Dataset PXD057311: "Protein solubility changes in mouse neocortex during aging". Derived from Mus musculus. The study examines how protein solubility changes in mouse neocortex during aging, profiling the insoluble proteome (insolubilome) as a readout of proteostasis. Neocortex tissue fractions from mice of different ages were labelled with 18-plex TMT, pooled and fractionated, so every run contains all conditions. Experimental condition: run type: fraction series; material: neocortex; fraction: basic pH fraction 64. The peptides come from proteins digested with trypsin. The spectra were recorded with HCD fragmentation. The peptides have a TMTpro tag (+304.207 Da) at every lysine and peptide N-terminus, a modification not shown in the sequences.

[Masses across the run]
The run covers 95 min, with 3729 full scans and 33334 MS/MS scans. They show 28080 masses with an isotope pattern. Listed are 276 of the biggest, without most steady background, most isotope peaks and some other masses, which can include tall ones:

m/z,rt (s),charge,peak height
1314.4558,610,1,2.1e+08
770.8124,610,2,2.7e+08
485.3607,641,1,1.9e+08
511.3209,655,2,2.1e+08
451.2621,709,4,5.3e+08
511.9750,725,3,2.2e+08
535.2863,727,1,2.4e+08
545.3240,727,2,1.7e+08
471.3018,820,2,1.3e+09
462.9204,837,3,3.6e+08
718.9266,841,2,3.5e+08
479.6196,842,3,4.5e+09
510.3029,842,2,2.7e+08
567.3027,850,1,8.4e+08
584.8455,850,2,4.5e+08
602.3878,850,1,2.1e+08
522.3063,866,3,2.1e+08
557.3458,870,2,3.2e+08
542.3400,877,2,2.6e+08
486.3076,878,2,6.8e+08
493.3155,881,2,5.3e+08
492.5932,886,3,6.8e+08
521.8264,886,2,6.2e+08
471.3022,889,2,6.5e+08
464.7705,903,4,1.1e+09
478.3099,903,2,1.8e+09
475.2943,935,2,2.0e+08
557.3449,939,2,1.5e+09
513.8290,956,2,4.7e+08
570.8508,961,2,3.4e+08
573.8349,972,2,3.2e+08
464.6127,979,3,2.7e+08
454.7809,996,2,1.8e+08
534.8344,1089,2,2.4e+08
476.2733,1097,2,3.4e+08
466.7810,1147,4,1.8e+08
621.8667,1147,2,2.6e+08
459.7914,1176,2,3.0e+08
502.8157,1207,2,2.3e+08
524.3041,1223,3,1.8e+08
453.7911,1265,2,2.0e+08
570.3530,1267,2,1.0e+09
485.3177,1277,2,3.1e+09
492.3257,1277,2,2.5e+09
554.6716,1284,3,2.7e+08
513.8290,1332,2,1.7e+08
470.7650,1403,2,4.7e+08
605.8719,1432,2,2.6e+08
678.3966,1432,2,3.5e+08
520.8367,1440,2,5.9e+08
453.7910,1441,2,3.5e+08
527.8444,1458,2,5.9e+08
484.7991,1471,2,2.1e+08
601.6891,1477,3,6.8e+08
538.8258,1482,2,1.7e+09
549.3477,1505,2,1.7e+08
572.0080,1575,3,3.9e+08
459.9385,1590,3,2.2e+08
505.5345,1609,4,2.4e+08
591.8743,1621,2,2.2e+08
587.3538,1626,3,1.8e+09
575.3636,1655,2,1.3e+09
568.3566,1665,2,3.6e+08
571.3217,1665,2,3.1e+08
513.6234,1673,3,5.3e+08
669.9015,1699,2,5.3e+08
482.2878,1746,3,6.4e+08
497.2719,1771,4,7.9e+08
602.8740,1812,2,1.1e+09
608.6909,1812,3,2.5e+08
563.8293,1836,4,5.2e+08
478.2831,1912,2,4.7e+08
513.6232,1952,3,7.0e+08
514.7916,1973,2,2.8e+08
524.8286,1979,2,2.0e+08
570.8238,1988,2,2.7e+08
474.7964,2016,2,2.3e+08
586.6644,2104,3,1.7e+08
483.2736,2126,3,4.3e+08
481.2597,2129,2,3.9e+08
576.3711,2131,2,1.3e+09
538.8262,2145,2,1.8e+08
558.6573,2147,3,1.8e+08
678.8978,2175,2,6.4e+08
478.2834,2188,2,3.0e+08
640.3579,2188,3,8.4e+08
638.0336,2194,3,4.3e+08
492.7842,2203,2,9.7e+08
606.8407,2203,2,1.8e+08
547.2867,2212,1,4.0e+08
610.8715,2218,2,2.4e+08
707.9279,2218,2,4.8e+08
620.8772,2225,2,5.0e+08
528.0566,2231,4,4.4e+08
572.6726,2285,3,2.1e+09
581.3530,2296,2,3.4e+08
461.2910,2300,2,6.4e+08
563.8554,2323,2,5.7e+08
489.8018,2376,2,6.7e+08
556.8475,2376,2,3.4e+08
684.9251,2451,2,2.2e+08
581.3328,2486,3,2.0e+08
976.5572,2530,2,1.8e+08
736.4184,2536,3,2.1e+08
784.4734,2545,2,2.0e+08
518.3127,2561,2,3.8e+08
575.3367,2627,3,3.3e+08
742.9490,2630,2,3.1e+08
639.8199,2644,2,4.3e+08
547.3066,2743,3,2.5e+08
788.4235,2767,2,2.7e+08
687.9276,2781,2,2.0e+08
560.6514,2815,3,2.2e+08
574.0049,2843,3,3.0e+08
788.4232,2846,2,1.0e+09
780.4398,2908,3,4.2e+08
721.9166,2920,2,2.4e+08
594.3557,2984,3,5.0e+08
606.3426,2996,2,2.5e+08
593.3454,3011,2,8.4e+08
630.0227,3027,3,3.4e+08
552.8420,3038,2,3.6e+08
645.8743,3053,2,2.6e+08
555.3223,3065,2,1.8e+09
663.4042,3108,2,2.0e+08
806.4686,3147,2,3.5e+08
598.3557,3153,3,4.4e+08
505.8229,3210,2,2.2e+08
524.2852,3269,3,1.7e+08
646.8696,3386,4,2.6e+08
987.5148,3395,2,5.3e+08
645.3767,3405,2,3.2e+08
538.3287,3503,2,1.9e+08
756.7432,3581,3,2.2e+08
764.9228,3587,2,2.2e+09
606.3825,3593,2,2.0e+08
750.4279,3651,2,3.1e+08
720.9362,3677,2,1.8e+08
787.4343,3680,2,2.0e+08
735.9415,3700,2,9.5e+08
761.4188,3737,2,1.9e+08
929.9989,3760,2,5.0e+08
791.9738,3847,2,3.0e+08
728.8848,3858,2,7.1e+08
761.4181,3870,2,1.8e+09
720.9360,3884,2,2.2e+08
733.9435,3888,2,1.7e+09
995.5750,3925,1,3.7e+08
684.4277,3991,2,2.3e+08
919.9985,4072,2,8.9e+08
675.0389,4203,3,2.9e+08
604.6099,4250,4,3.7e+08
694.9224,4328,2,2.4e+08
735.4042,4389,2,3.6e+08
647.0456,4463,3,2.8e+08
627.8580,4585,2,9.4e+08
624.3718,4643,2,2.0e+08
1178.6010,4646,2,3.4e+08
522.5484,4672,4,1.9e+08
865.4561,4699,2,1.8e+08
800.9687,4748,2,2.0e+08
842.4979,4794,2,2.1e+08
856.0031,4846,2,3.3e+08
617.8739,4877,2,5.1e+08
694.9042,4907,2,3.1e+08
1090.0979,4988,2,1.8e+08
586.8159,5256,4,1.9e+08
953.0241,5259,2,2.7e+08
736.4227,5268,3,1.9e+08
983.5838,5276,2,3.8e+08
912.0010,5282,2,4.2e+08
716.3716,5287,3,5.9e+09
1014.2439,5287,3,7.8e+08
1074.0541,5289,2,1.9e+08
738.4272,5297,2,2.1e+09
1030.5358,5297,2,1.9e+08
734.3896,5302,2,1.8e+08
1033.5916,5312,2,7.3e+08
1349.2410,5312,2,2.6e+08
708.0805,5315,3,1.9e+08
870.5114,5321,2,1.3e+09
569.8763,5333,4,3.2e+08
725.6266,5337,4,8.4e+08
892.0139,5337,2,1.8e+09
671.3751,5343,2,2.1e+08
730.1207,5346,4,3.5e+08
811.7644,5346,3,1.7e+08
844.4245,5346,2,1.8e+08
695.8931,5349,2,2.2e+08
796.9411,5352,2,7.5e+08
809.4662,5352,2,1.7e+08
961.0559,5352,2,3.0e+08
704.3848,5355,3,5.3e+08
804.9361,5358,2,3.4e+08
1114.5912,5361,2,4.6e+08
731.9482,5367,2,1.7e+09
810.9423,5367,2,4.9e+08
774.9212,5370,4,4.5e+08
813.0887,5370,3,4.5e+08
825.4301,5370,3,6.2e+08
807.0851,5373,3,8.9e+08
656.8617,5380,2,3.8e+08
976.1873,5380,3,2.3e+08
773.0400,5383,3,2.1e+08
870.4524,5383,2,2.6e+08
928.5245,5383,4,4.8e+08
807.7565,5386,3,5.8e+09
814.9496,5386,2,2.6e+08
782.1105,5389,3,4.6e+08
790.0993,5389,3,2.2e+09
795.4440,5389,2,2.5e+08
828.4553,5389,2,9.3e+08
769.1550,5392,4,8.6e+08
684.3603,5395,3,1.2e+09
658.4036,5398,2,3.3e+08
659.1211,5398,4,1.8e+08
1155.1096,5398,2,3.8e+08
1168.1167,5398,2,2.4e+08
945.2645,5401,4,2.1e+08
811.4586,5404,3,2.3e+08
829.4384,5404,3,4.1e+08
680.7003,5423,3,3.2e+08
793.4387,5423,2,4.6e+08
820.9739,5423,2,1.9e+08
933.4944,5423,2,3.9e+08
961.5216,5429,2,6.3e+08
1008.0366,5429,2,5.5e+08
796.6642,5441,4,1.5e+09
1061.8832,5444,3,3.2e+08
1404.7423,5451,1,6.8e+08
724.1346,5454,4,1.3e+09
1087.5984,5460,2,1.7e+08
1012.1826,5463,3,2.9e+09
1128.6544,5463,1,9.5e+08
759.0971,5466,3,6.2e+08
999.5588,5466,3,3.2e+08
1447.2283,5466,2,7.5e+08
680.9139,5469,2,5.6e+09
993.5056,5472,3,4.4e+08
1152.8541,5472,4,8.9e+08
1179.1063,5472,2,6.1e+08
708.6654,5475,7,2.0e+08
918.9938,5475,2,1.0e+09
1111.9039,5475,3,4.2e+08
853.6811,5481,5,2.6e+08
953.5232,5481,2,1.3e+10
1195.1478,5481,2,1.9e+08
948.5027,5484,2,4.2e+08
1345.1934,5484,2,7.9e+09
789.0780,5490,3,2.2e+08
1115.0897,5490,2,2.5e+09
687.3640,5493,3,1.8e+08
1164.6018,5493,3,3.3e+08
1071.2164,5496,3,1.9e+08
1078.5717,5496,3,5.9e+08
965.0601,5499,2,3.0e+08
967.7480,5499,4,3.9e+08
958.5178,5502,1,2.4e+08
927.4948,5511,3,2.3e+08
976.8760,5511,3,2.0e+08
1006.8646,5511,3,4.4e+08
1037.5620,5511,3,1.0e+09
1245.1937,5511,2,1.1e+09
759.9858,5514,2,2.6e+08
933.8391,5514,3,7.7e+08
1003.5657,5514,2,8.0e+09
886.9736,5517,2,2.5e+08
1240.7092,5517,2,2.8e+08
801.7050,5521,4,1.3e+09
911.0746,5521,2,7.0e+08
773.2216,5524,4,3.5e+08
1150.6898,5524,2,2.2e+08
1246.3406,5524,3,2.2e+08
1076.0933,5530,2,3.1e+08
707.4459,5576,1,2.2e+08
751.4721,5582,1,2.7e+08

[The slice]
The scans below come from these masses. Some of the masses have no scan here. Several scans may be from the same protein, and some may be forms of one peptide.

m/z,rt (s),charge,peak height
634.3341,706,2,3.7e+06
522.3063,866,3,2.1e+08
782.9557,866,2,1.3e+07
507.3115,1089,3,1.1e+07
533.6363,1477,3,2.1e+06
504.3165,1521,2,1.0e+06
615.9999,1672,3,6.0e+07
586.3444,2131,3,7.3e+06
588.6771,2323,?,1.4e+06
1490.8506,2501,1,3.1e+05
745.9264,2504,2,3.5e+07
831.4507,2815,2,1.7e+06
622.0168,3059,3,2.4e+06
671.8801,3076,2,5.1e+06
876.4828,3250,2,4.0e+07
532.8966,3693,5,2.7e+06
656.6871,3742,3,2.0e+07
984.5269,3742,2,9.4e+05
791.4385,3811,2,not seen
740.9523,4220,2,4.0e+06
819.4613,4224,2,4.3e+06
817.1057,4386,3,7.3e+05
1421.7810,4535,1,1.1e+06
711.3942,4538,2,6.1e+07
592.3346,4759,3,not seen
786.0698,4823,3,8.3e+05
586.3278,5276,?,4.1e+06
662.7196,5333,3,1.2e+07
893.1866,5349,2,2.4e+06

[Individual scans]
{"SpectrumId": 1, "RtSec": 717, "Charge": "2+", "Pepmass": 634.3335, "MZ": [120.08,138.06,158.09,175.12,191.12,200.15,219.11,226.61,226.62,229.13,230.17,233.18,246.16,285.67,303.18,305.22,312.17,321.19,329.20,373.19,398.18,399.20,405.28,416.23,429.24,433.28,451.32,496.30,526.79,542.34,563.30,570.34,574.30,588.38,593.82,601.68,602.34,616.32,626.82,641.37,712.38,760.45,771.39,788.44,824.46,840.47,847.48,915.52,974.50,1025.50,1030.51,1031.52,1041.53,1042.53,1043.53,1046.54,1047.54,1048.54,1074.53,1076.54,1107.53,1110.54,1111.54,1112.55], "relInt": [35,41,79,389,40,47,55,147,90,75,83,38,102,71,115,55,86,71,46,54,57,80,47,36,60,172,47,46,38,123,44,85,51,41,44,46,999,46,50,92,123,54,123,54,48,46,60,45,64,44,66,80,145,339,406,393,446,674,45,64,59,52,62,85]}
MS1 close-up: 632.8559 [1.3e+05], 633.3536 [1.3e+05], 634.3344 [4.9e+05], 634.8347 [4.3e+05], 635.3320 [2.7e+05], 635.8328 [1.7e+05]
Peak labels: 175.12 -> y1 | 246.16 -> y2 | 433.28 -> b1 | 570.34 -> b2 | 641.37 -> b3 | 788.44 -> b4 | 158.09 -> y1-NH3 | 229.13 -> y2-NH3 | 329.20 -> y3-CH4SO | 416.23 -> y4-CH4SO | 563.30 -> y5-CH4SO | 771.39 -> y7-CH4SO | 429.24 -> b5-H2O++ | 405.28 -> a1 | 542.34 -> a2 | 760.45 -> a4 | 602.34 -> precursor-CH4SO++ | 120.08 -> F immonium | 305.22 -> tag ion
Peptide: QHAFSM(+15.99)AR, near certain
From: Synapsin-1 (Syn1, O88935)

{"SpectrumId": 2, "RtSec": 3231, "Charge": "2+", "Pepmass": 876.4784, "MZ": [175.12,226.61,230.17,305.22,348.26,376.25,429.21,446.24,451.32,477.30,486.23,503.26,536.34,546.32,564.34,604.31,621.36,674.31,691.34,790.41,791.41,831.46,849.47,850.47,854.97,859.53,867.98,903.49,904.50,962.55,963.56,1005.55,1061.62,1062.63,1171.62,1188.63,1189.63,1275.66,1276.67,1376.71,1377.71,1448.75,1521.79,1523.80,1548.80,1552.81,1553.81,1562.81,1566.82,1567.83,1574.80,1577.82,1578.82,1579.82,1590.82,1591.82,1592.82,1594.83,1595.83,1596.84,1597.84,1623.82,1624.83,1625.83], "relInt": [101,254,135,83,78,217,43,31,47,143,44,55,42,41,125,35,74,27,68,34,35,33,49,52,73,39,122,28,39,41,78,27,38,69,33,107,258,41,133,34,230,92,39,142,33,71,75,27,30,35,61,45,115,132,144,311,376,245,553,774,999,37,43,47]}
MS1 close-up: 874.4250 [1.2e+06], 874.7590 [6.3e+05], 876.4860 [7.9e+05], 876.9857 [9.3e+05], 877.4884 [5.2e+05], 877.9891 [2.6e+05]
Peak labels: 175.12 -> y1 | 446.24 -> y4 | 503.26 -> y5 | 604.31 -> y6 | 691.34 -> y7 | 790.41 -> y8 | 903.49 -> y9 | 1188.63 -> y12 | 1275.66 -> y13 | 1376.71 -> y14 | 376.25 -> b1 | 477.30 -> b2 | 564.34 -> b3 | 849.47 -> b6 | 962.55 -> b7 | 1061.62 -> b8 | 429.21 -> y4-NH3 | 486.23 -> y5-NH3 | 674.31 -> y7-NH3 | 546.32 -> b3-H2O | 831.46 -> b6-H2O | 348.26 -> a1 | 536.34 -> a3 | 305.22 -> tag ion | 850.47 -> b6 isotope
Peptide: ATSPSTLVSTGPSSR, very likely
From: Microtubule-associated protein 4 (Map4, P27546)

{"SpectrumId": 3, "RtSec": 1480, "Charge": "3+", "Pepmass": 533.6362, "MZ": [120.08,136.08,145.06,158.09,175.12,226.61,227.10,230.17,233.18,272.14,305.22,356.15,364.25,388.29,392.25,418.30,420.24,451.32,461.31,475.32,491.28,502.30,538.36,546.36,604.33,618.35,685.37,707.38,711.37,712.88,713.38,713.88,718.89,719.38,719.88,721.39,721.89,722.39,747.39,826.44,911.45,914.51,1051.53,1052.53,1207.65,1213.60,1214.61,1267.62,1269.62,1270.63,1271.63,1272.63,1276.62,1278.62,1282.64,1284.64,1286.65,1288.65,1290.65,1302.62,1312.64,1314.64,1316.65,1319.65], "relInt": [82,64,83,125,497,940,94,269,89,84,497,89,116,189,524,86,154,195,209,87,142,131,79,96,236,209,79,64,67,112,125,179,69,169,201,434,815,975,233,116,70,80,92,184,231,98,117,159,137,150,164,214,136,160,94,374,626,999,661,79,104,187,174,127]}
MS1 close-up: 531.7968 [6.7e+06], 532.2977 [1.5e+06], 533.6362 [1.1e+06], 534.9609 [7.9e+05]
Peak labels: 175.12 -> y1 | 491.28 -> y5++ | 1207.65 -> y7 | 604.33 -> y7++ | 392.25 -> b1 | 618.35 -> b3 | 747.39 -> b4 | 158.09 -> y1-NH3 | 272.14 -> y2-NH3 | 364.25 -> a1 | 461.31 -> a2 | 305.22 -> tag ion
Peptide: SPEEMKNR, toss-up
From: E3 ubiquitin-protein ligase HUWE1 (Huwe1, Q7TMY8), if the peptide is right

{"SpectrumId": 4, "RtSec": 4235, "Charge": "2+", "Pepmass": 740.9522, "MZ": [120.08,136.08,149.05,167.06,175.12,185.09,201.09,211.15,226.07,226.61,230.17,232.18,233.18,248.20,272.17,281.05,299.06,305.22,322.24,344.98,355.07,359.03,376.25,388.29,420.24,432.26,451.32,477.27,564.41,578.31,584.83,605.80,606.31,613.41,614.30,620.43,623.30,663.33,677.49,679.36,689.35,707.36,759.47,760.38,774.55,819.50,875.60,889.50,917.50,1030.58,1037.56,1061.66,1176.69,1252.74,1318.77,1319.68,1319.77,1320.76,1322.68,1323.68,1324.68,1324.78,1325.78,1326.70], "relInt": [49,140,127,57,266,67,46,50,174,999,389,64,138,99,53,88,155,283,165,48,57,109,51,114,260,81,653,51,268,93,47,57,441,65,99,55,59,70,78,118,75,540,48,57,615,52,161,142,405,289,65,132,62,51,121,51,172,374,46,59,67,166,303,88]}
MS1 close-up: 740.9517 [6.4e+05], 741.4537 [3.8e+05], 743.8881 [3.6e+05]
Peak labels: 451.32 -> y1 | 564.41 -> y2 | 677.49 -> y3 | 774.55 -> y4 | 875.60 -> y5 | 1061.66 -> y7 | 420.24 -> b1 | 477.27 -> b2 | 606.31 -> b3 | 707.36 -> b4 | 917.50 -> b6 | 1030.58 -> b7 | 689.35 -> b4-H2O | 578.31 -> a3 | 679.36 -> a4 | 889.50 -> a6 | 305.22 -> tag ion
Peptide: DGETPLIK, near certain
From: Kinase D-interacting substrate of 220 kDa (Kidins220, E9Q9B7)

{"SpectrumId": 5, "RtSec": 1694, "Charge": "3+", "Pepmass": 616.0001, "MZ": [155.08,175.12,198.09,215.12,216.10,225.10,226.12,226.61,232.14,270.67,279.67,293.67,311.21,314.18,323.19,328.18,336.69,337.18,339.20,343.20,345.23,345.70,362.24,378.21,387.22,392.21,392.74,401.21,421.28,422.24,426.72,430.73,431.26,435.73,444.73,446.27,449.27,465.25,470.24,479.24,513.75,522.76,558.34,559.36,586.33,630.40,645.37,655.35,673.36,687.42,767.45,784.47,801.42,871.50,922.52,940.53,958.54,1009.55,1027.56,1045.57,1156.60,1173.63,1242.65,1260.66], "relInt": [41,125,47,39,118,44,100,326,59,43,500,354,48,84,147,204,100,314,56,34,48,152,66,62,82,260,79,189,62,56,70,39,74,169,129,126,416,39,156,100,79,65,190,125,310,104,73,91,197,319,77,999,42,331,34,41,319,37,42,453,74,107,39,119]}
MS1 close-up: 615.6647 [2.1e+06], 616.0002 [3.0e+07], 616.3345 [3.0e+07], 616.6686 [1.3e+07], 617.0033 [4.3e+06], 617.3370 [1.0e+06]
Peak labels: 175.12 -> y1 | 232.14 -> y2 | 345.23 -> y3 | 446.27 -> y4 | 559.36 -> y5 | 630.40 -> y6 | 687.42 -> y7 | 784.47 -> y8 | 392.74 -> y8++ | 871.50 -> y9 | 958.54 -> y10 | 1045.57 -> y11 | 1173.63 -> y12 | 1260.66 -> y13 | 362.24 -> b1 | 449.27 -> b2 | 586.33 -> b3 | 293.67 -> b3++ | 673.36 -> b4 | 337.18 -> b4++ | 801.42 -> b5 | 401.21 -> b5++ | 444.73 -> b6++ | 215.12 -> y2-NH3 | 767.45 -> y8-NH3 | 940.53 -> y10-H2O | 1027.56 -> y11-H2O | 1156.60 -> y12-NH3 | 1242.65 -> y13-H2O | 431.26 -> b2-H2O | 655.35 -> b4-H2O | 328.18 -> b4-H2O++ | 392.21 -> b5-H2O++ | 435.73 -> b6-H2O++ | 479.24 -> b7-H2O++ | 522.76 -> b8-H2O++ | 421.28 -> a2 | 558.34 -> a3 | 645.37 -> a4 | 155.08 -> int(PG) | 198.09 -> int(SQ-H2O) | 216.10 -> int(SQ) | 225.10 -> int(SH) | 226.12 -> int(PGA) | 339.20 -> int(PGAL) | 343.20 -> int(GALT)
Peptide: GSHSQSSSPGALTLGR, near certain
From: Synapsin-1 (Syn1, O88935)

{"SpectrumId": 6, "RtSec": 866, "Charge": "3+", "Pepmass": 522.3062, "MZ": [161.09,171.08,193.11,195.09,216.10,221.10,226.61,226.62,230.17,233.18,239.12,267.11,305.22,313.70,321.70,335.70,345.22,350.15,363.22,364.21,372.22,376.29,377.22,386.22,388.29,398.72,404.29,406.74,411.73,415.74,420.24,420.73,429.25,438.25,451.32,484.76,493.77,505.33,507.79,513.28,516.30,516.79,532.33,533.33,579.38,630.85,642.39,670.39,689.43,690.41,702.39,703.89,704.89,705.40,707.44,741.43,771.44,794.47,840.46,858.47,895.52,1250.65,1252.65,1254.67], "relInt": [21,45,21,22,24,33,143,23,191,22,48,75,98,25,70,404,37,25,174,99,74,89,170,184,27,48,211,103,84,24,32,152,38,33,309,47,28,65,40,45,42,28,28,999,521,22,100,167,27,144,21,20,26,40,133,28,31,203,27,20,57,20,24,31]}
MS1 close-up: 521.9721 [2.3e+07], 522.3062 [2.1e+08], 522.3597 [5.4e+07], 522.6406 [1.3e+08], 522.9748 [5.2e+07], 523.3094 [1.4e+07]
Peak labels: 451.32 -> y1 | 579.38 -> y3 | 707.44 -> y4 | 794.47 -> y5 | 895.52 -> y6 | 516.79 -> y7++ | 404.29 -> b1 | 533.33 -> b2 | 670.39 -> b3 | 335.70 -> b3++ | 771.44 -> b4 | 386.22 -> b4++ | 858.47 -> b5 | 493.77 -> b6++ | 689.43 -> y4-H2O | 690.41 -> y4-NH3 | 507.79 -> y7-H2O++ | 377.22 -> b4-H2O++ | 840.46 -> b5-H2O | 420.73 -> b5-H2O++ | 484.76 -> b6-H2O++ | 513.28 -> b7-H2O++ | 376.29 -> a1 | 505.33 -> a2 | 642.39 -> a3 | 516.30 -> precursor-H2O+++ | 216.10 -> int(SQ) | 221.10 -> int(HT-H2O) | 239.12 -> int(HT) | 267.11 -> int(EH) | 305.22 -> tag ion
Peptide: VEHTSQGAK, near certain
From: Glycogen phosphorylase, muscle form (Pygm, Q9WUB3)

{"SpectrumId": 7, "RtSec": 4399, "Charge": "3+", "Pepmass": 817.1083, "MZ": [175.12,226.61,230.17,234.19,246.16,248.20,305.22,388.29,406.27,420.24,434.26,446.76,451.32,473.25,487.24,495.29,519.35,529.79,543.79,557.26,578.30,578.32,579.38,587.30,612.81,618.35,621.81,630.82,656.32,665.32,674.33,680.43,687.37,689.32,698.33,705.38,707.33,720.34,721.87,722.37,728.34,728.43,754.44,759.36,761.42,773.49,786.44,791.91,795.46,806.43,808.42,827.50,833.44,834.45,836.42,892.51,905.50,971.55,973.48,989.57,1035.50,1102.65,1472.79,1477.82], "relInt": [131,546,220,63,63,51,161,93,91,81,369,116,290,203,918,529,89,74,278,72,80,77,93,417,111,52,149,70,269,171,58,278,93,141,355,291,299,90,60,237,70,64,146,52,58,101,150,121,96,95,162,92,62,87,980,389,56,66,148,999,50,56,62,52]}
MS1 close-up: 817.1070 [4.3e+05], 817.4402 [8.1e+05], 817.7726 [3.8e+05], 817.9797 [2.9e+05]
Peak labels: 451.32 -> y1 | 579.38 -> y2 | 680.43 -> y3 | 795.46 -> y4 | 892.51 -> y5 | 446.76 -> y5++ | 989.57 -> y6 | 495.29 -> y6++ | 1102.65 -> y7 | 434.26 -> b1 | 618.35 -> b3 | 705.38 -> b4 | 836.42 -> b5 | 973.48 -> b6 | 487.24 -> b6++ | 543.79 -> b7++ | 587.30 -> b8++ | 630.82 -> b9++ | 674.33 -> b10++ | 971.55 -> y6-H2O | 687.37 -> b4-H2O | 578.30 -> b8-H2O++ | 621.81 -> b9-H2O++ | 665.32 -> b10-H2O++ | 721.87 -> b11-H2O++ | 406.27 -> a1 | 808.42 -> a5 | 305.22 -> tag ion
Peptide: EPSSMHISSSLPPDTQK, near certain
From: E3 ubiquitin-protein ligase HUWE1 (Huwe1, Q7TMY8)

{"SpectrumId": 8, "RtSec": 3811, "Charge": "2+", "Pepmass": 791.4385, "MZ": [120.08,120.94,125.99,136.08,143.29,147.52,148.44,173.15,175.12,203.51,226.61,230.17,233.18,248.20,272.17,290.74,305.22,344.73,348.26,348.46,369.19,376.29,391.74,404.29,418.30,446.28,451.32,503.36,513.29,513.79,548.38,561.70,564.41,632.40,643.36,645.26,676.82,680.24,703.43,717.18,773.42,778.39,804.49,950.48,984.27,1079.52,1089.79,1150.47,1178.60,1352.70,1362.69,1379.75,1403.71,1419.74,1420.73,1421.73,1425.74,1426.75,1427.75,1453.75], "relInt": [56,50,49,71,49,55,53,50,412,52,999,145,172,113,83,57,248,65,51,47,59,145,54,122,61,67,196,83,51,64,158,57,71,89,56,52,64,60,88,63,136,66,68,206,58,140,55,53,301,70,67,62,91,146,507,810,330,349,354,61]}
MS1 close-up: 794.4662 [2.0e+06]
Peak labels: 175.12 -> y1 | 446.28 -> y4 | 778.39 -> y7 | 950.48 -> y9 | 1079.52 -> y10 | 1178.60 -> y11 | 404.29 -> b1 | 503.36 -> b2 | 632.40 -> b3 | 703.43 -> b4 | 804.49 -> b5 | 376.29 -> a1 | 305.22 -> tag ion
Peptide: VVEATNSMTAVR, near certain
From: Transcriptional regulator ATRX (Atrx, Q61687)

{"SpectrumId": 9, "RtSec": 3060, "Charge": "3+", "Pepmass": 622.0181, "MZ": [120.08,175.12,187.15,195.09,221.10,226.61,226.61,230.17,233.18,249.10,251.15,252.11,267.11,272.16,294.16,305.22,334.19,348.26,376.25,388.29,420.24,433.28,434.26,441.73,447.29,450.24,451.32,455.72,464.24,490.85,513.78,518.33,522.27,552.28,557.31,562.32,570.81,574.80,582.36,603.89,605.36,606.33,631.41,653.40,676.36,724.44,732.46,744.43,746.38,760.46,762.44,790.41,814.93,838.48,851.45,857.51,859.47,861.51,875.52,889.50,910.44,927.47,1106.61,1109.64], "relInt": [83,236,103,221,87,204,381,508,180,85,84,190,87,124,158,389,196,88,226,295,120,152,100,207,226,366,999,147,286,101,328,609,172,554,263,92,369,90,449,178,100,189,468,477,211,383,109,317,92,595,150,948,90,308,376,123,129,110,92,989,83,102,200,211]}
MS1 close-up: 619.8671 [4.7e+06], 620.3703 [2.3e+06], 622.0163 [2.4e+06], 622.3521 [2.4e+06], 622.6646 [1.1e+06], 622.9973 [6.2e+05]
Peak labels: 451.32 -> y1 | 582.36 -> y2 | 653.40 -> y3 | 724.44 -> y4 | 838.48 -> y5 | 376.25 -> b1 | 447.29 -> b2 | 518.33 -> b3 | 631.41 -> b4 | 760.46 -> b5 | 889.50 -> b6 | 513.78 -> b7++ | 570.81 -> b8++ | 606.33 -> b9++ | 348.26 -> a1 | 732.46 -> a5 | 861.51 -> a6 | 249.10 -> int(EH-H2O) | 252.11 -> int(HN) | 267.11 -> int(EH) | 305.22 -> tag ion
Peptide: AAALEEHNAAMK, near certain
From: Hamartin (Tsc1, Q9EP53)

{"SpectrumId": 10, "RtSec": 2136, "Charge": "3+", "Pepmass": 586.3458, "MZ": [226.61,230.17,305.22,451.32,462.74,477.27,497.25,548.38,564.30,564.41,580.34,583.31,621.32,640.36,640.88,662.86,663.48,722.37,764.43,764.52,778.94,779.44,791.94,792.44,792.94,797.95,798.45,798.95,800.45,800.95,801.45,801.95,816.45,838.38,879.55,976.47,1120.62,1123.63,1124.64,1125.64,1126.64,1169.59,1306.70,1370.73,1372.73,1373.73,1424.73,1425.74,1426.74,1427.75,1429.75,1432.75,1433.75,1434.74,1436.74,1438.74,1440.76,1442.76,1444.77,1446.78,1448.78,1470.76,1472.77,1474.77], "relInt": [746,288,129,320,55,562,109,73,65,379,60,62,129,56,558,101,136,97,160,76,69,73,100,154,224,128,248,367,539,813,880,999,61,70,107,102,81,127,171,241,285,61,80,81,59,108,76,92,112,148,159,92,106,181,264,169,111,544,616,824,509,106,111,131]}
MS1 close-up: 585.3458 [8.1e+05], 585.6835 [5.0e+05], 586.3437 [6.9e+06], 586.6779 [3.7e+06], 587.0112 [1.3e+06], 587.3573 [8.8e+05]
Peak labels: 451.32 -> y1 | 564.41 -> y2 | 663.48 -> y3 | 764.52 -> y4 | 879.55 -> y5 | 640.88 -> y9++ | 477.27 -> b2 | 564.30 -> b3 | 621.32 -> b4 | 722.37 -> b5 | 497.25 -> b7++ | 1306.70 -> b10 | 976.47 -> b7-NH3 | 580.34 -> precursor-H2O+++ | 305.22 -> tag ion
Peptide: GDSGTRDTVLK, near certain
From: E3 ubiquitin-protein ligase HUWE1 (Huwe1, Q7TMY8)

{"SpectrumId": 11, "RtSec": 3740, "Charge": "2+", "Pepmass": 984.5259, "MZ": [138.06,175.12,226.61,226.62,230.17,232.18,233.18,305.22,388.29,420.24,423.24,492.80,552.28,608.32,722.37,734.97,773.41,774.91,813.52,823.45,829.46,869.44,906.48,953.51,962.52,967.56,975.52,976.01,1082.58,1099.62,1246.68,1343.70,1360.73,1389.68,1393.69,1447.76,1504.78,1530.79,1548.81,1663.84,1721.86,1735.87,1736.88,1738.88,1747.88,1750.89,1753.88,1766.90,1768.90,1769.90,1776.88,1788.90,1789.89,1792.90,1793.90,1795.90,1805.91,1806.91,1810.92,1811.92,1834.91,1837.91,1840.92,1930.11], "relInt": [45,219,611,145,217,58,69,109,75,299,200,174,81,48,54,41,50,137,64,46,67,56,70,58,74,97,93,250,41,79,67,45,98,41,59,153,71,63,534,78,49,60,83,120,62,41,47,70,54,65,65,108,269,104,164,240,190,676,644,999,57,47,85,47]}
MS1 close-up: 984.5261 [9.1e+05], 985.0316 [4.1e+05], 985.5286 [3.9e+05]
Peak labels: 175.12 -> y1 | 423.24 -> y3 | 552.28 -> y4 | 492.80 -> y5++ | 1099.62 -> y6 | 1246.68 -> y7 | 1360.73 -> y8 | 1447.76 -> y9 | 1548.81 -> y10 | 774.91 -> y10++ | 420.24 -> b1 | 608.32 -> b3 | 722.37 -> b4 | 869.44 -> b5 | 773.41 -> b8++ | 967.56 -> y5-NH3 | 1082.58 -> y6-NH3 | 1343.70 -> y8-NH3 | 1530.79 -> y10-H2O | 975.52 -> precursor-H2O++ | 976.01 -> precursor-NH3++ | 305.22 -> tag ion
Peptide: DTSNFDKEFTR, near certain
From: Protein kinase C beta type (Prkcb, P68404)

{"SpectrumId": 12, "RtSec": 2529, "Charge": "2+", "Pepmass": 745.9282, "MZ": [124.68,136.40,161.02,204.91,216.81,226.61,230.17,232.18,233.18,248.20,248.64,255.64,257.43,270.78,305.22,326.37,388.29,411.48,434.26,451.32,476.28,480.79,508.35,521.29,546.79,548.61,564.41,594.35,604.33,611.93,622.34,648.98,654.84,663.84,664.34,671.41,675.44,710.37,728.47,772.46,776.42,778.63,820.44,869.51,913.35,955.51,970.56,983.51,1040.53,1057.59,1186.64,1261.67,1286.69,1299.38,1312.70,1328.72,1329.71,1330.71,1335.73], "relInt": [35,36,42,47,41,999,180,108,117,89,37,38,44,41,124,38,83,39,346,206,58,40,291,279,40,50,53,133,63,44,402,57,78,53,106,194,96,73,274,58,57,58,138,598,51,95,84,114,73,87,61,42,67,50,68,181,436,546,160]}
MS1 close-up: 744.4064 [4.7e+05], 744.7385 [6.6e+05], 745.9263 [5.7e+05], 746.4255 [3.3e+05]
Peak labels: 451.32 -> y1 | 508.35 -> y2 | 671.41 -> y3 | 772.46 -> y4 | 869.51 -> y5 | 970.56 -> y6 | 1057.59 -> y7 | 434.26 -> b1 | 521.29 -> b2 | 622.34 -> b3 | 820.44 -> b5 | 983.51 -> b6 | 1040.53 -> b7 | 604.33 -> b3-H2O | 594.35 -> a3 | 955.51 -> a6 | 305.22 -> tag ion
Peptide: ESTPTYGK, near certain
From: Connector enhancer of kinase suppressor of ras 2 (Cnksr2, Q80YA9)

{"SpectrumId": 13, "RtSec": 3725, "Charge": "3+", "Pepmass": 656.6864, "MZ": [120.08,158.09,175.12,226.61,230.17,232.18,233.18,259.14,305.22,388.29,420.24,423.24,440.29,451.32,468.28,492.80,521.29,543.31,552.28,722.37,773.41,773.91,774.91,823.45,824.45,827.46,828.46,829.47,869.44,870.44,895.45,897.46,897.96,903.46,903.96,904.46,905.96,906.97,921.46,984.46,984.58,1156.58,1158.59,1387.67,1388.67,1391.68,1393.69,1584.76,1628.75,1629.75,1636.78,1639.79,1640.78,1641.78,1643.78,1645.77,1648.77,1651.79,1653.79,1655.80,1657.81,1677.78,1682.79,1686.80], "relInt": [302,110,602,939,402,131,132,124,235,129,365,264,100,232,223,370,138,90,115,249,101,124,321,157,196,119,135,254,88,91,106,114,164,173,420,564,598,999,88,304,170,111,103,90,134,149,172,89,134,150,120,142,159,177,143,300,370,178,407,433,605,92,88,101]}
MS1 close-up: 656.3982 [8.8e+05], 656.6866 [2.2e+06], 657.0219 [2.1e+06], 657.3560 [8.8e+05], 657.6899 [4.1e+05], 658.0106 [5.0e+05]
The same neutral mass as scan 11, in a different charge state and at about the same time. Recurring here: scan 11's b4, b5, b8++, y1, y3, y4, y5++ and y10++.
Peak labels: 175.12 -> y1 | 423.24 -> y3 | 552.28 -> y4 | 984.58 -> y5 | 492.80 -> y5++ | 774.91 -> y10++ | 420.24 -> b1 | 521.29 -> b2 | 722.37 -> b4 | 869.44 -> b5 | 984.46 -> b6 | 773.41 -> b8++ | 158.09 -> y1-NH3 | 259.14 -> y2-NH3 | 824.45 -> int(FDKE) | 120.08 -> F immonium | 305.22 -> tag ion | 773.91 -> b8++ isotope | 870.44 -> b5 isotope
Peptide: DTSNFDKEFTR, near certain
From: Protein kinase C beta type (Prkcb, P68404)

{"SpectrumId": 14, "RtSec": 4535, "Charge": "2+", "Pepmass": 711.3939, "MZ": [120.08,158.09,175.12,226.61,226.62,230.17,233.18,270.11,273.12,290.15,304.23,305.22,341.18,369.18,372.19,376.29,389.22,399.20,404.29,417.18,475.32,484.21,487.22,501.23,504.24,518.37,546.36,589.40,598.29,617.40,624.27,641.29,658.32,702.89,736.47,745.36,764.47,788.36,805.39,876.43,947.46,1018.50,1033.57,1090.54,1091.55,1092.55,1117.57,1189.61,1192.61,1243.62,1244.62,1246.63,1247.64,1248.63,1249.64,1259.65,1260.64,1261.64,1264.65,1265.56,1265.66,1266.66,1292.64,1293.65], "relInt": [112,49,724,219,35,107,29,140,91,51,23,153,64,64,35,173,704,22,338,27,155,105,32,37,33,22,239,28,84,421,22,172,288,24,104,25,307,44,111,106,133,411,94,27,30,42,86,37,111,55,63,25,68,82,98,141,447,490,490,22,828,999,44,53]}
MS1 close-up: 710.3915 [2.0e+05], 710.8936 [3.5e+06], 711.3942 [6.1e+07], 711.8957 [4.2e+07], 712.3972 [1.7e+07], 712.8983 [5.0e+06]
Peak labels: 175.12 -> y1 | 290.15 -> y2 | 389.22 -> y3 | 504.24 -> y4 | 658.32 -> y6 | 805.39 -> y7 | 876.43 -> y8 | 947.46 -> y9 | 1018.50 -> y10 | 404.29 -> b1 | 475.32 -> b2 | 546.36 -> b3 | 617.40 -> b4 | 764.47 -> b5 | 1033.57 -> b8 | 158.09 -> y1-NH3 | 273.12 -> y2-NH3 | 372.19 -> y3-NH3 | 487.22 -> y4-NH3 | 641.29 -> y6-NH3 | 788.36 -> y7-NH3 | 376.29 -> a1 | 518.37 -> a3 | 589.40 -> a4 | 736.47 -> a5 | 270.11 -> int(PGD) | 369.18 -> int(PGDV) | 417.18 -> int(FPGD) | 484.21 -> int(PGDVD) | 120.08 -> F immonium | 305.22 -> tag ion
Peptide: VAAAFPGDVDR, near certain
From: Glycogen phosphorylase, muscle form (Pygm, Q9WUB3)

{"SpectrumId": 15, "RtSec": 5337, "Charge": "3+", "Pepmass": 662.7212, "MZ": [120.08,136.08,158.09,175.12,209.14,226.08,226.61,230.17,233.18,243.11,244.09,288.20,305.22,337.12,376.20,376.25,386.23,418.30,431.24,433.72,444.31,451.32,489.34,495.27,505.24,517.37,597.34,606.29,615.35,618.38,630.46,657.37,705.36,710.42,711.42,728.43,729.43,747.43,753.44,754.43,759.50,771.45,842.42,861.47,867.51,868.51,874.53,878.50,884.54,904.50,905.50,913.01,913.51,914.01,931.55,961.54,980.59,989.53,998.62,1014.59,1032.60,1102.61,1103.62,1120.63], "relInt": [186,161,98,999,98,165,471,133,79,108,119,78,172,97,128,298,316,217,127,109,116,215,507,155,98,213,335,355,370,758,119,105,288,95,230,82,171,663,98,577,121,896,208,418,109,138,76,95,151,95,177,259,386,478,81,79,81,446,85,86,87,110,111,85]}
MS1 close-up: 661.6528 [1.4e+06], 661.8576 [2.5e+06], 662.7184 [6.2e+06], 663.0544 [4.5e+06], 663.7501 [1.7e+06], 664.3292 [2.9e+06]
Peak labels: 175.12 -> y1 | 444.31 -> y3 | 771.45 -> y6 | 386.23 -> y6++ | 884.54 -> y7 | 376.25 -> b1 | 489.34 -> b2 | 618.38 -> b3 | 747.43 -> b4 | 861.47 -> b5 | 989.53 -> b6 | 1102.61 -> b7 | 158.09 -> y1-NH3 | 657.37 -> y5-NH3 | 753.44 -> y6-H2O | 754.43 -> y6-NH3 | 867.51 -> y7-NH3 | 980.59 -> y8-NH3 | 961.54 -> a6 | 226.08 -> int(EN-H2O) | 243.11 -> int(NQ) | 244.09 -> int(EN) | 597.34 -> int(PTELR) | 305.22 -> tag ion | 1103.62 -> b7 isotope
Peptide: ALEENQLIPTELRR, near certain
From: U3 small nucleolar ribonucleoprotein protein IMP4 (Imp4, Q8VHZ7)

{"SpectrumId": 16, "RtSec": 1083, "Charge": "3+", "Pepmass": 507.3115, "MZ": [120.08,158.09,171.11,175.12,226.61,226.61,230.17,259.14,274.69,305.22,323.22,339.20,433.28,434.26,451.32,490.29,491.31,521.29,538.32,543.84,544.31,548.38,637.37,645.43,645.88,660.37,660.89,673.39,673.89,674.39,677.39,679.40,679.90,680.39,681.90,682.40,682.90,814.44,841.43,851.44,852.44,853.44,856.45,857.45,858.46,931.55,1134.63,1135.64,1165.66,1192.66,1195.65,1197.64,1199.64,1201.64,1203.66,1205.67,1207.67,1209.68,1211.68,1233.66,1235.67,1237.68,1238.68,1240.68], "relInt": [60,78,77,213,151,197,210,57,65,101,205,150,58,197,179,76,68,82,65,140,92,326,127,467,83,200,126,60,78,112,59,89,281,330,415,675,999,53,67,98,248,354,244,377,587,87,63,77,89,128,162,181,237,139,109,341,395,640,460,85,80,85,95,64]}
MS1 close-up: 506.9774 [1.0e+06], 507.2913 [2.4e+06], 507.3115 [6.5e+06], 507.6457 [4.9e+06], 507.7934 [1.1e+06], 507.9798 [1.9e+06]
Peak labels: 451.32 -> y1 | 548.38 -> y2 | 274.69 -> y2++ | 645.43 -> y3 | 323.22 -> y3++ | 543.84 -> y7++ | 434.26 -> b1 | 521.29 -> b2 | 677.39 -> b3 | 339.20 -> b3++ | 491.31 -> y6-H2O++ | 660.37 -> b3-NH3 | 305.22 -> tag ion
Peptide: ESRPTPPK, near certain
From: BTB/POZ domain-containing protein 8 (Btbd8, D3YUB6)

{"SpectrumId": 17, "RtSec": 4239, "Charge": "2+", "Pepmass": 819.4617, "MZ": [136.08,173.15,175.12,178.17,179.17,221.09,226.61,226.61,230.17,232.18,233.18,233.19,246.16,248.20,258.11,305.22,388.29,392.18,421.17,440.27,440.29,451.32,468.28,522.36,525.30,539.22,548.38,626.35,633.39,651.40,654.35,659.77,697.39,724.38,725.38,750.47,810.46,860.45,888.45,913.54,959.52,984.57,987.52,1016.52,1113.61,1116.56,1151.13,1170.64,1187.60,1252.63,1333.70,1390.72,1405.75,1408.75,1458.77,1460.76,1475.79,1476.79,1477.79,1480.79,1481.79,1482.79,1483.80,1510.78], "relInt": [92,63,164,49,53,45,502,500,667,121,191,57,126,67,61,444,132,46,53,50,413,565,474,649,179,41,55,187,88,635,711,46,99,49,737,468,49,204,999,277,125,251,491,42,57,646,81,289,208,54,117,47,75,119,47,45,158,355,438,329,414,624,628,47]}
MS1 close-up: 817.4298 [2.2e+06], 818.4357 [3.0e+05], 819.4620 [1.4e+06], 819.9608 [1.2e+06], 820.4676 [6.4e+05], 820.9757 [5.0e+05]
Peak labels: 451.32 -> y1 | 522.36 -> y2 | 651.40 -> y3 | 750.47 -> y4 | 913.54 -> y5 | 984.57 -> y6 | 1113.61 -> y7 | 1170.64 -> y8 | 468.28 -> b1 | 525.30 -> b2 | 654.35 -> b3 | 725.38 -> b4 | 888.45 -> b5 | 987.52 -> b6 | 1116.56 -> b7 | 1187.60 -> b8 | 633.39 -> y3-H2O | 440.29 -> a1 | 626.35 -> a3 | 697.39 -> a4 | 860.45 -> a5 | 959.52 -> a6 | 810.46 -> precursor-H2O++ | 258.11 -> int(GEA) | 392.18 -> int(YVE) | 421.17 -> int(GEAY) | 136.08 -> Y immonium | 305.22 -> tag ion
Peptide: YGEAYVEAK, near certain
From: Synaptotagmin-12 (Syt12, Q920N7)

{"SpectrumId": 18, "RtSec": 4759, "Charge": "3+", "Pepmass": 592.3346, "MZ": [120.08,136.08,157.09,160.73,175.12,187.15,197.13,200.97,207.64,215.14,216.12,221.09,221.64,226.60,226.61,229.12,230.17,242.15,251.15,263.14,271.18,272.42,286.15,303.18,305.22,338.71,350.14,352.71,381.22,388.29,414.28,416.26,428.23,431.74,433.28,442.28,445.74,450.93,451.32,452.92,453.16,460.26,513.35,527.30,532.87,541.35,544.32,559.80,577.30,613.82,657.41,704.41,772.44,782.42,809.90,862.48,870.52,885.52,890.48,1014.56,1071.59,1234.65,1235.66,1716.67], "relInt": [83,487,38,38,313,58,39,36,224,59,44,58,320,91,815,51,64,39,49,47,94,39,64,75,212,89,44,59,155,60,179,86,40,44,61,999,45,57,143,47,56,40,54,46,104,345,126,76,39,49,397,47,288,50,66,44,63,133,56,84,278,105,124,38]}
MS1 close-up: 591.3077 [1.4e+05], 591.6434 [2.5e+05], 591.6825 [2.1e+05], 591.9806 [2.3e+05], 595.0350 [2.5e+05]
Peak labels: 175.12 -> y1 | 303.18 -> y2 | 416.26 -> y3 | 544.32 -> y4 | 657.41 -> y5 | 772.44 -> y6 | 885.52 -> y7 | 1014.56 -> y8 | 1071.59 -> y9 | 1234.65 -> y10 | 442.28 -> b1 | 221.64 -> b1++ | 541.35 -> b2 | 271.18 -> b2++ | 704.41 -> b3 | 352.71 -> b3++ | 381.22 -> b4++ | 890.48 -> b5 | 445.74 -> b5++ | 559.80 -> b7++ | 286.15 -> y2-NH3 | 527.30 -> y4-NH3 | 414.28 -> a1 | 513.35 -> a2 | 862.48 -> a5 | 221.09 -> int(YG) | 229.12 -> int(LD) | 242.15 -> int(LQ) | 263.14 -> int(VY) | 350.14 -> int(YGE) | 136.08 -> Y immonium | 305.22 -> tag ion | 1235.66 -> y10 isotope
Peptide: HVYGELDLQIQR, near certain
From: Coagulation factor XIII A chain (F13a1, Q8BH61)

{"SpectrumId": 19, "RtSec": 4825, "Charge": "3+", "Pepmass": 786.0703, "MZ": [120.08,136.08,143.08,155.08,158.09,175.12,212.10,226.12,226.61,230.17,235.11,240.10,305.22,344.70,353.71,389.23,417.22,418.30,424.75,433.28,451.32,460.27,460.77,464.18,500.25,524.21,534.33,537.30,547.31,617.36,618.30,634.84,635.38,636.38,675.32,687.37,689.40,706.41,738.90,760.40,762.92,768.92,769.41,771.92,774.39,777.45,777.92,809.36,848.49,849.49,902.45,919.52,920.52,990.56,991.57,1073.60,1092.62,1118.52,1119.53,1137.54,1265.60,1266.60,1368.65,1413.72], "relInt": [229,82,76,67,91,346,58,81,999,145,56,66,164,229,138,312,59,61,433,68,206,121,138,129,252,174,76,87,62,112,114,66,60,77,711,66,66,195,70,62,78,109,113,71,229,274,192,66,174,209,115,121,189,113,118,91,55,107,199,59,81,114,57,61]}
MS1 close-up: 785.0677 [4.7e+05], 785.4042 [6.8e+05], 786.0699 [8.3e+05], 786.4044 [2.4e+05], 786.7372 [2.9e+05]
Peak labels: 175.12 -> y1 | 417.22 -> y5 | 618.30 -> y8 | 675.32 -> y9 | 774.39 -> y10 | 902.45 -> y11 | 1118.52 -> y13 | 1265.60 -> y14 | 433.28 -> b1 | 534.33 -> b2 | 635.38 -> b3 | 706.41 -> b4 | 777.45 -> b5 | 848.49 -> b6 | 919.52 -> b7 | 990.56 -> b8 | 158.09 -> y1-NH3 | 617.36 -> b3-H2O | 1073.60 -> b9-H2O | 120.08 -> F immonium | 305.22 -> tag ion | 991.57 -> b8 isotope | 1266.60 -> y14 isotope
Peptide: QTTAAAAATFSEQVGGGSGGAGR, near certain
From: Synapsin-1 (Syn1, O88935)

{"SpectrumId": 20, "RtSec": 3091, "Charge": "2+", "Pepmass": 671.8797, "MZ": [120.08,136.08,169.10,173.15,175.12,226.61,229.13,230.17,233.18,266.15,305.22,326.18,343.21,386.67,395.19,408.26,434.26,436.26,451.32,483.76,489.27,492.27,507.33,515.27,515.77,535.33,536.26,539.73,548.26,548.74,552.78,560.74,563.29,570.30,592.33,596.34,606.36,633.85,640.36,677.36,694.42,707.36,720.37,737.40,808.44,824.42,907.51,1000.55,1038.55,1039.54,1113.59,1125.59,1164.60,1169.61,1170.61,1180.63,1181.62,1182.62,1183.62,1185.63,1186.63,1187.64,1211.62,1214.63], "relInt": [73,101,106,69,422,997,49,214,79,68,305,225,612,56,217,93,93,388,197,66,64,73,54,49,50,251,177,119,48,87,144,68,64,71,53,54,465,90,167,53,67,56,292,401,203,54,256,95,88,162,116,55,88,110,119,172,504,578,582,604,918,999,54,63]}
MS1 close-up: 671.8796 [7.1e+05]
Peak labels: 175.12 -> y1 | 343.21 -> y3 | 737.40 -> y7 | 808.44 -> y8 | 907.51 -> y9 | 436.26 -> b1 | 535.33 -> b2 | 606.36 -> b3 | 1000.55 -> b7 | 229.13 -> y2-NH3 | 326.18 -> y3-NH3 | 720.37 -> y7-NH3 | 408.26 -> a1 | 507.33 -> a2 | 266.15 -> int(APP) | 395.19 -> int(PPAE) | 563.29 -> int(PPAEPA) | 305.22 -> tag ion
Peptide: MVAPPAEPAR, near certain
From: LIM domain-binding protein 1 (Ldb1, P70662)

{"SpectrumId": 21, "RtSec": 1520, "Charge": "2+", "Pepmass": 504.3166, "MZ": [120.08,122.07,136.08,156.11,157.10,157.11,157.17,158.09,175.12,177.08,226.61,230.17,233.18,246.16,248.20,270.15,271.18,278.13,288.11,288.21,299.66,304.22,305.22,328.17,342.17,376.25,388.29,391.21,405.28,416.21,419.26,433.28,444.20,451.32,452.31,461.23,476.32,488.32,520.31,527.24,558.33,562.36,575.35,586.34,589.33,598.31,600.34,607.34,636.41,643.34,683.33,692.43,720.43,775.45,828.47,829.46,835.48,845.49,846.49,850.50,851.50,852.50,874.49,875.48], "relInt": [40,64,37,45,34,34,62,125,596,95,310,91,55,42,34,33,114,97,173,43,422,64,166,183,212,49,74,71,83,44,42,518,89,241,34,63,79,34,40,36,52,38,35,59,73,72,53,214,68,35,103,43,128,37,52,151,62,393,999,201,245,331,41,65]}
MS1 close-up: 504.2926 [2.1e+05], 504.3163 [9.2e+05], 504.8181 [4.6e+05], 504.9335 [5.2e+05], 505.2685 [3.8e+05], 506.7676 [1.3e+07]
Peak labels: 175.12 -> y1 | 288.21 -> y2 | 488.32 -> y4 | 575.35 -> y5 | 433.28 -> b2 | 520.31 -> b3 | 720.43 -> b5 | 157.11 -> y1-H2O | 158.09 -> y1-NH3 | 271.18 -> y2-NH3 | 558.33 -> y5-NH3 | 405.28 -> a2 | 692.43 -> a5 | 305.22 -> tag ion
Peptide: GASVTLR, very likely
From: Tonsoku-like protein (Tonsl, Q6NZL6)

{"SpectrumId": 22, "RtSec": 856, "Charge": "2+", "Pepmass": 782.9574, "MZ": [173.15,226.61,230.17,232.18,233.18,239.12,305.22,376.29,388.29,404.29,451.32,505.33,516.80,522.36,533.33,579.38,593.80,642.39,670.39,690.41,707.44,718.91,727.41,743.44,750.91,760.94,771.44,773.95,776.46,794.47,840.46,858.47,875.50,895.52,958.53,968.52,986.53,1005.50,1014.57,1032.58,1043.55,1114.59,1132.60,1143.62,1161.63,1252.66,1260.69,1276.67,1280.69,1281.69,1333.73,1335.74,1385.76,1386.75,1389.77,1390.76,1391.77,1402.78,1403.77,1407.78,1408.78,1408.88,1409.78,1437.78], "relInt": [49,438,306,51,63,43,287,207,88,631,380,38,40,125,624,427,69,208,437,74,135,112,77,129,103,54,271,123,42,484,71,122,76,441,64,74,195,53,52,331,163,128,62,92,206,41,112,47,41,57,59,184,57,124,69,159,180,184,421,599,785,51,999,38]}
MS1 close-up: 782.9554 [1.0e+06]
Same neutral mass as scan 6, at another charge and at about the same time. Recurring here: scan 6's b4, b5, y1, y3, y4, y5, y6 and y7++.
Peak labels: 451.32 -> y1 | 522.36 -> y2 | 579.38 -> y3 | 707.44 -> y4 | 794.47 -> y5 | 895.52 -> y6 | 1032.58 -> y7 | 516.80 -> y7++ | 1161.63 -> y8 | 404.29 -> b1 | 533.33 -> b2 | 670.39 -> b3 | 771.44 -> b4 | 858.47 -> b5 | 986.53 -> b6 | 1043.55 -> b7 | 1114.59 -> b8 | 690.41 -> y4-NH3 | 776.46 -> y5-H2O | 1014.57 -> y7-H2O | 1143.62 -> y8-H2O | 840.46 -> b5-H2O | 968.52 -> b6-H2O | 376.29 -> a1 | 505.33 -> a2 | 642.39 -> a3 | 743.44 -> a4 | 958.53 -> a6 | 773.95 -> precursor-H2O++ | 239.12 -> int(HT) | 305.22 -> tag ion
Peptide: VEHTSQGAK, near certain
From: Glycogen phosphorylase, muscle form (Pygm, Q9WUB3)

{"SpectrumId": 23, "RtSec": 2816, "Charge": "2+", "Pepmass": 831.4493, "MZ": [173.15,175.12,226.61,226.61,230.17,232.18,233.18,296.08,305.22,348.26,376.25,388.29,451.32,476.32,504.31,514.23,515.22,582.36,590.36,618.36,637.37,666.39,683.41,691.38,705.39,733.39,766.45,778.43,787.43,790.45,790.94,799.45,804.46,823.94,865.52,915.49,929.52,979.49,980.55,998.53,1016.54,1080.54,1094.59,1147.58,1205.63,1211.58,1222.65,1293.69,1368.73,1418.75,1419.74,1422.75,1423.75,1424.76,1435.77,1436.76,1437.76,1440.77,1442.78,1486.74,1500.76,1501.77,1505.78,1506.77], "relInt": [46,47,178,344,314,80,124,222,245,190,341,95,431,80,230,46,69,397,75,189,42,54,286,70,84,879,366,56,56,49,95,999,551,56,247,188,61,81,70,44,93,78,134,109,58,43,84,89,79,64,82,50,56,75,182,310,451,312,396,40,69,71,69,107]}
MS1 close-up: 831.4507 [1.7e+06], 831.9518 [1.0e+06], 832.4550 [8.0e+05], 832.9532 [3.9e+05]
Peak labels: 451.32 -> y1 | 582.36 -> y2 | 683.41 -> y3 | 929.52 -> y5 | 376.25 -> b1 | 504.31 -> b2 | 618.36 -> b3 | 733.39 -> b4 | 979.49 -> b6 | 1080.54 -> b7 | 1211.58 -> b8 | 666.39 -> y3-NH3 | 766.45 -> y4-CH4SO | 865.52 -> y5-CH4SO | 980.55 -> y6-CH4SO | 1094.59 -> y7-CH4SO | 1222.65 -> y8-CH4SO | 915.49 -> b6-CH4SO | 1016.54 -> b7-CH4SO | 1147.58 -> b8-CH4SO | 348.26 -> a1 | 476.32 -> a2 | 590.36 -> a3 | 705.39 -> a4 | 799.45 -> precursor-CH4SO++ | 305.22 -> tag ion
Peptide: AQNDVM(+15.99)TMK, near certain
From: B-cell receptor-associated protein 29 (Bcap29, Q61334)

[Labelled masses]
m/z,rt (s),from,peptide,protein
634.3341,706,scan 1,QHAFSM(+15.99)AR,Syn1
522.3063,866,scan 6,VEHTSQGAK,Pygm
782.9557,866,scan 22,VEHTSQGAK,Pygm
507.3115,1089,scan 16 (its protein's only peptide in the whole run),ESRPTPPK,Btbd8 (rests on one peptide)
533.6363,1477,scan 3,SPEEMKNR (uncertain),"Huwe1, if the peptide is right"
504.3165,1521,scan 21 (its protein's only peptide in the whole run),GASVTLR,Tonsl (rests on one peptide)
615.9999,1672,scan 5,GSHSQSSSPGALTLGR,Syn1
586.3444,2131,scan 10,GDSGTRDTVLK,Huwe1
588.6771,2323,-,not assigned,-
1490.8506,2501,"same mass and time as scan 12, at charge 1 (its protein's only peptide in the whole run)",ESTPTYGK,Cnksr2 (rests on one peptide)
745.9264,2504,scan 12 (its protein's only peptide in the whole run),ESTPTYGK,Cnksr2 (rests on one peptide)
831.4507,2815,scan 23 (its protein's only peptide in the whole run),AQNDVM(+15.99)TMK,Bcap29 (rests on one peptide)
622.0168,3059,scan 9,AAALEEHNAAMK,Tsc1
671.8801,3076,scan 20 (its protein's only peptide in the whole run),MVAPPAEPAR,Ldb1 (rests on one peptide)
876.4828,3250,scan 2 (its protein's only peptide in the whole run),ATSPSTLVSTGPSSR,Map4 (rests on one peptide)
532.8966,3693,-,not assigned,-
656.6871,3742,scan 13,DTSNFDKEFTR,Prkcb
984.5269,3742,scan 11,DTSNFDKEFTR,Prkcb
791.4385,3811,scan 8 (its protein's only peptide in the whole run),VVEATNSMTAVR,Atrx (rests on one peptide)
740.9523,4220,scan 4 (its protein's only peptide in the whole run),DGETPLIK,Kidins220 (rests on one peptide)
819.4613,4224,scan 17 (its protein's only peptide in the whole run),YGEAYVEAK,Syt12 (rests on one peptide)
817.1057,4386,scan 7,EPSSMHISSSLPPDTQK,Huwe1
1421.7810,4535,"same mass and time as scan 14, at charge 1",VAAAFPGDVDR,Pygm
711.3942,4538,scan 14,VAAAFPGDVDR,Pygm
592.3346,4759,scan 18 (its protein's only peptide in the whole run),HVYGELDLQIQR,F13a1 (rests on one peptide)
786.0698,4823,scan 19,QTTAAAAATFSEQVGGGSGGAGR,Syn1
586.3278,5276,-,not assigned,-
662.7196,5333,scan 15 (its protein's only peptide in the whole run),ALEENQLIPTELRR,Imp4 (rests on one peptide)
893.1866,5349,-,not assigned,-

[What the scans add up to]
- Scans 1, 5 and 19: 3 peptides of Synapsin-1 (Syn1, O88935). These scans cover residues 86-108, 187-194 and 431-446 of its 706 residues.
- Scans 6, 14 and 22: 2 peptides of Glycogen phosphorylase, muscle form (Pygm, Q9WUB3). These scans cover residues 207-215 and 415-425 of its 842 residues.
- Scans 7 and 10: 2 peptides of E3 ubiquitin-protein ligase HUWE1 (Huwe1, Q7TMY8). These scans cover residues 3612-3622 and 3941-3957 of its 4377 residues. Scan 3 may belong here too.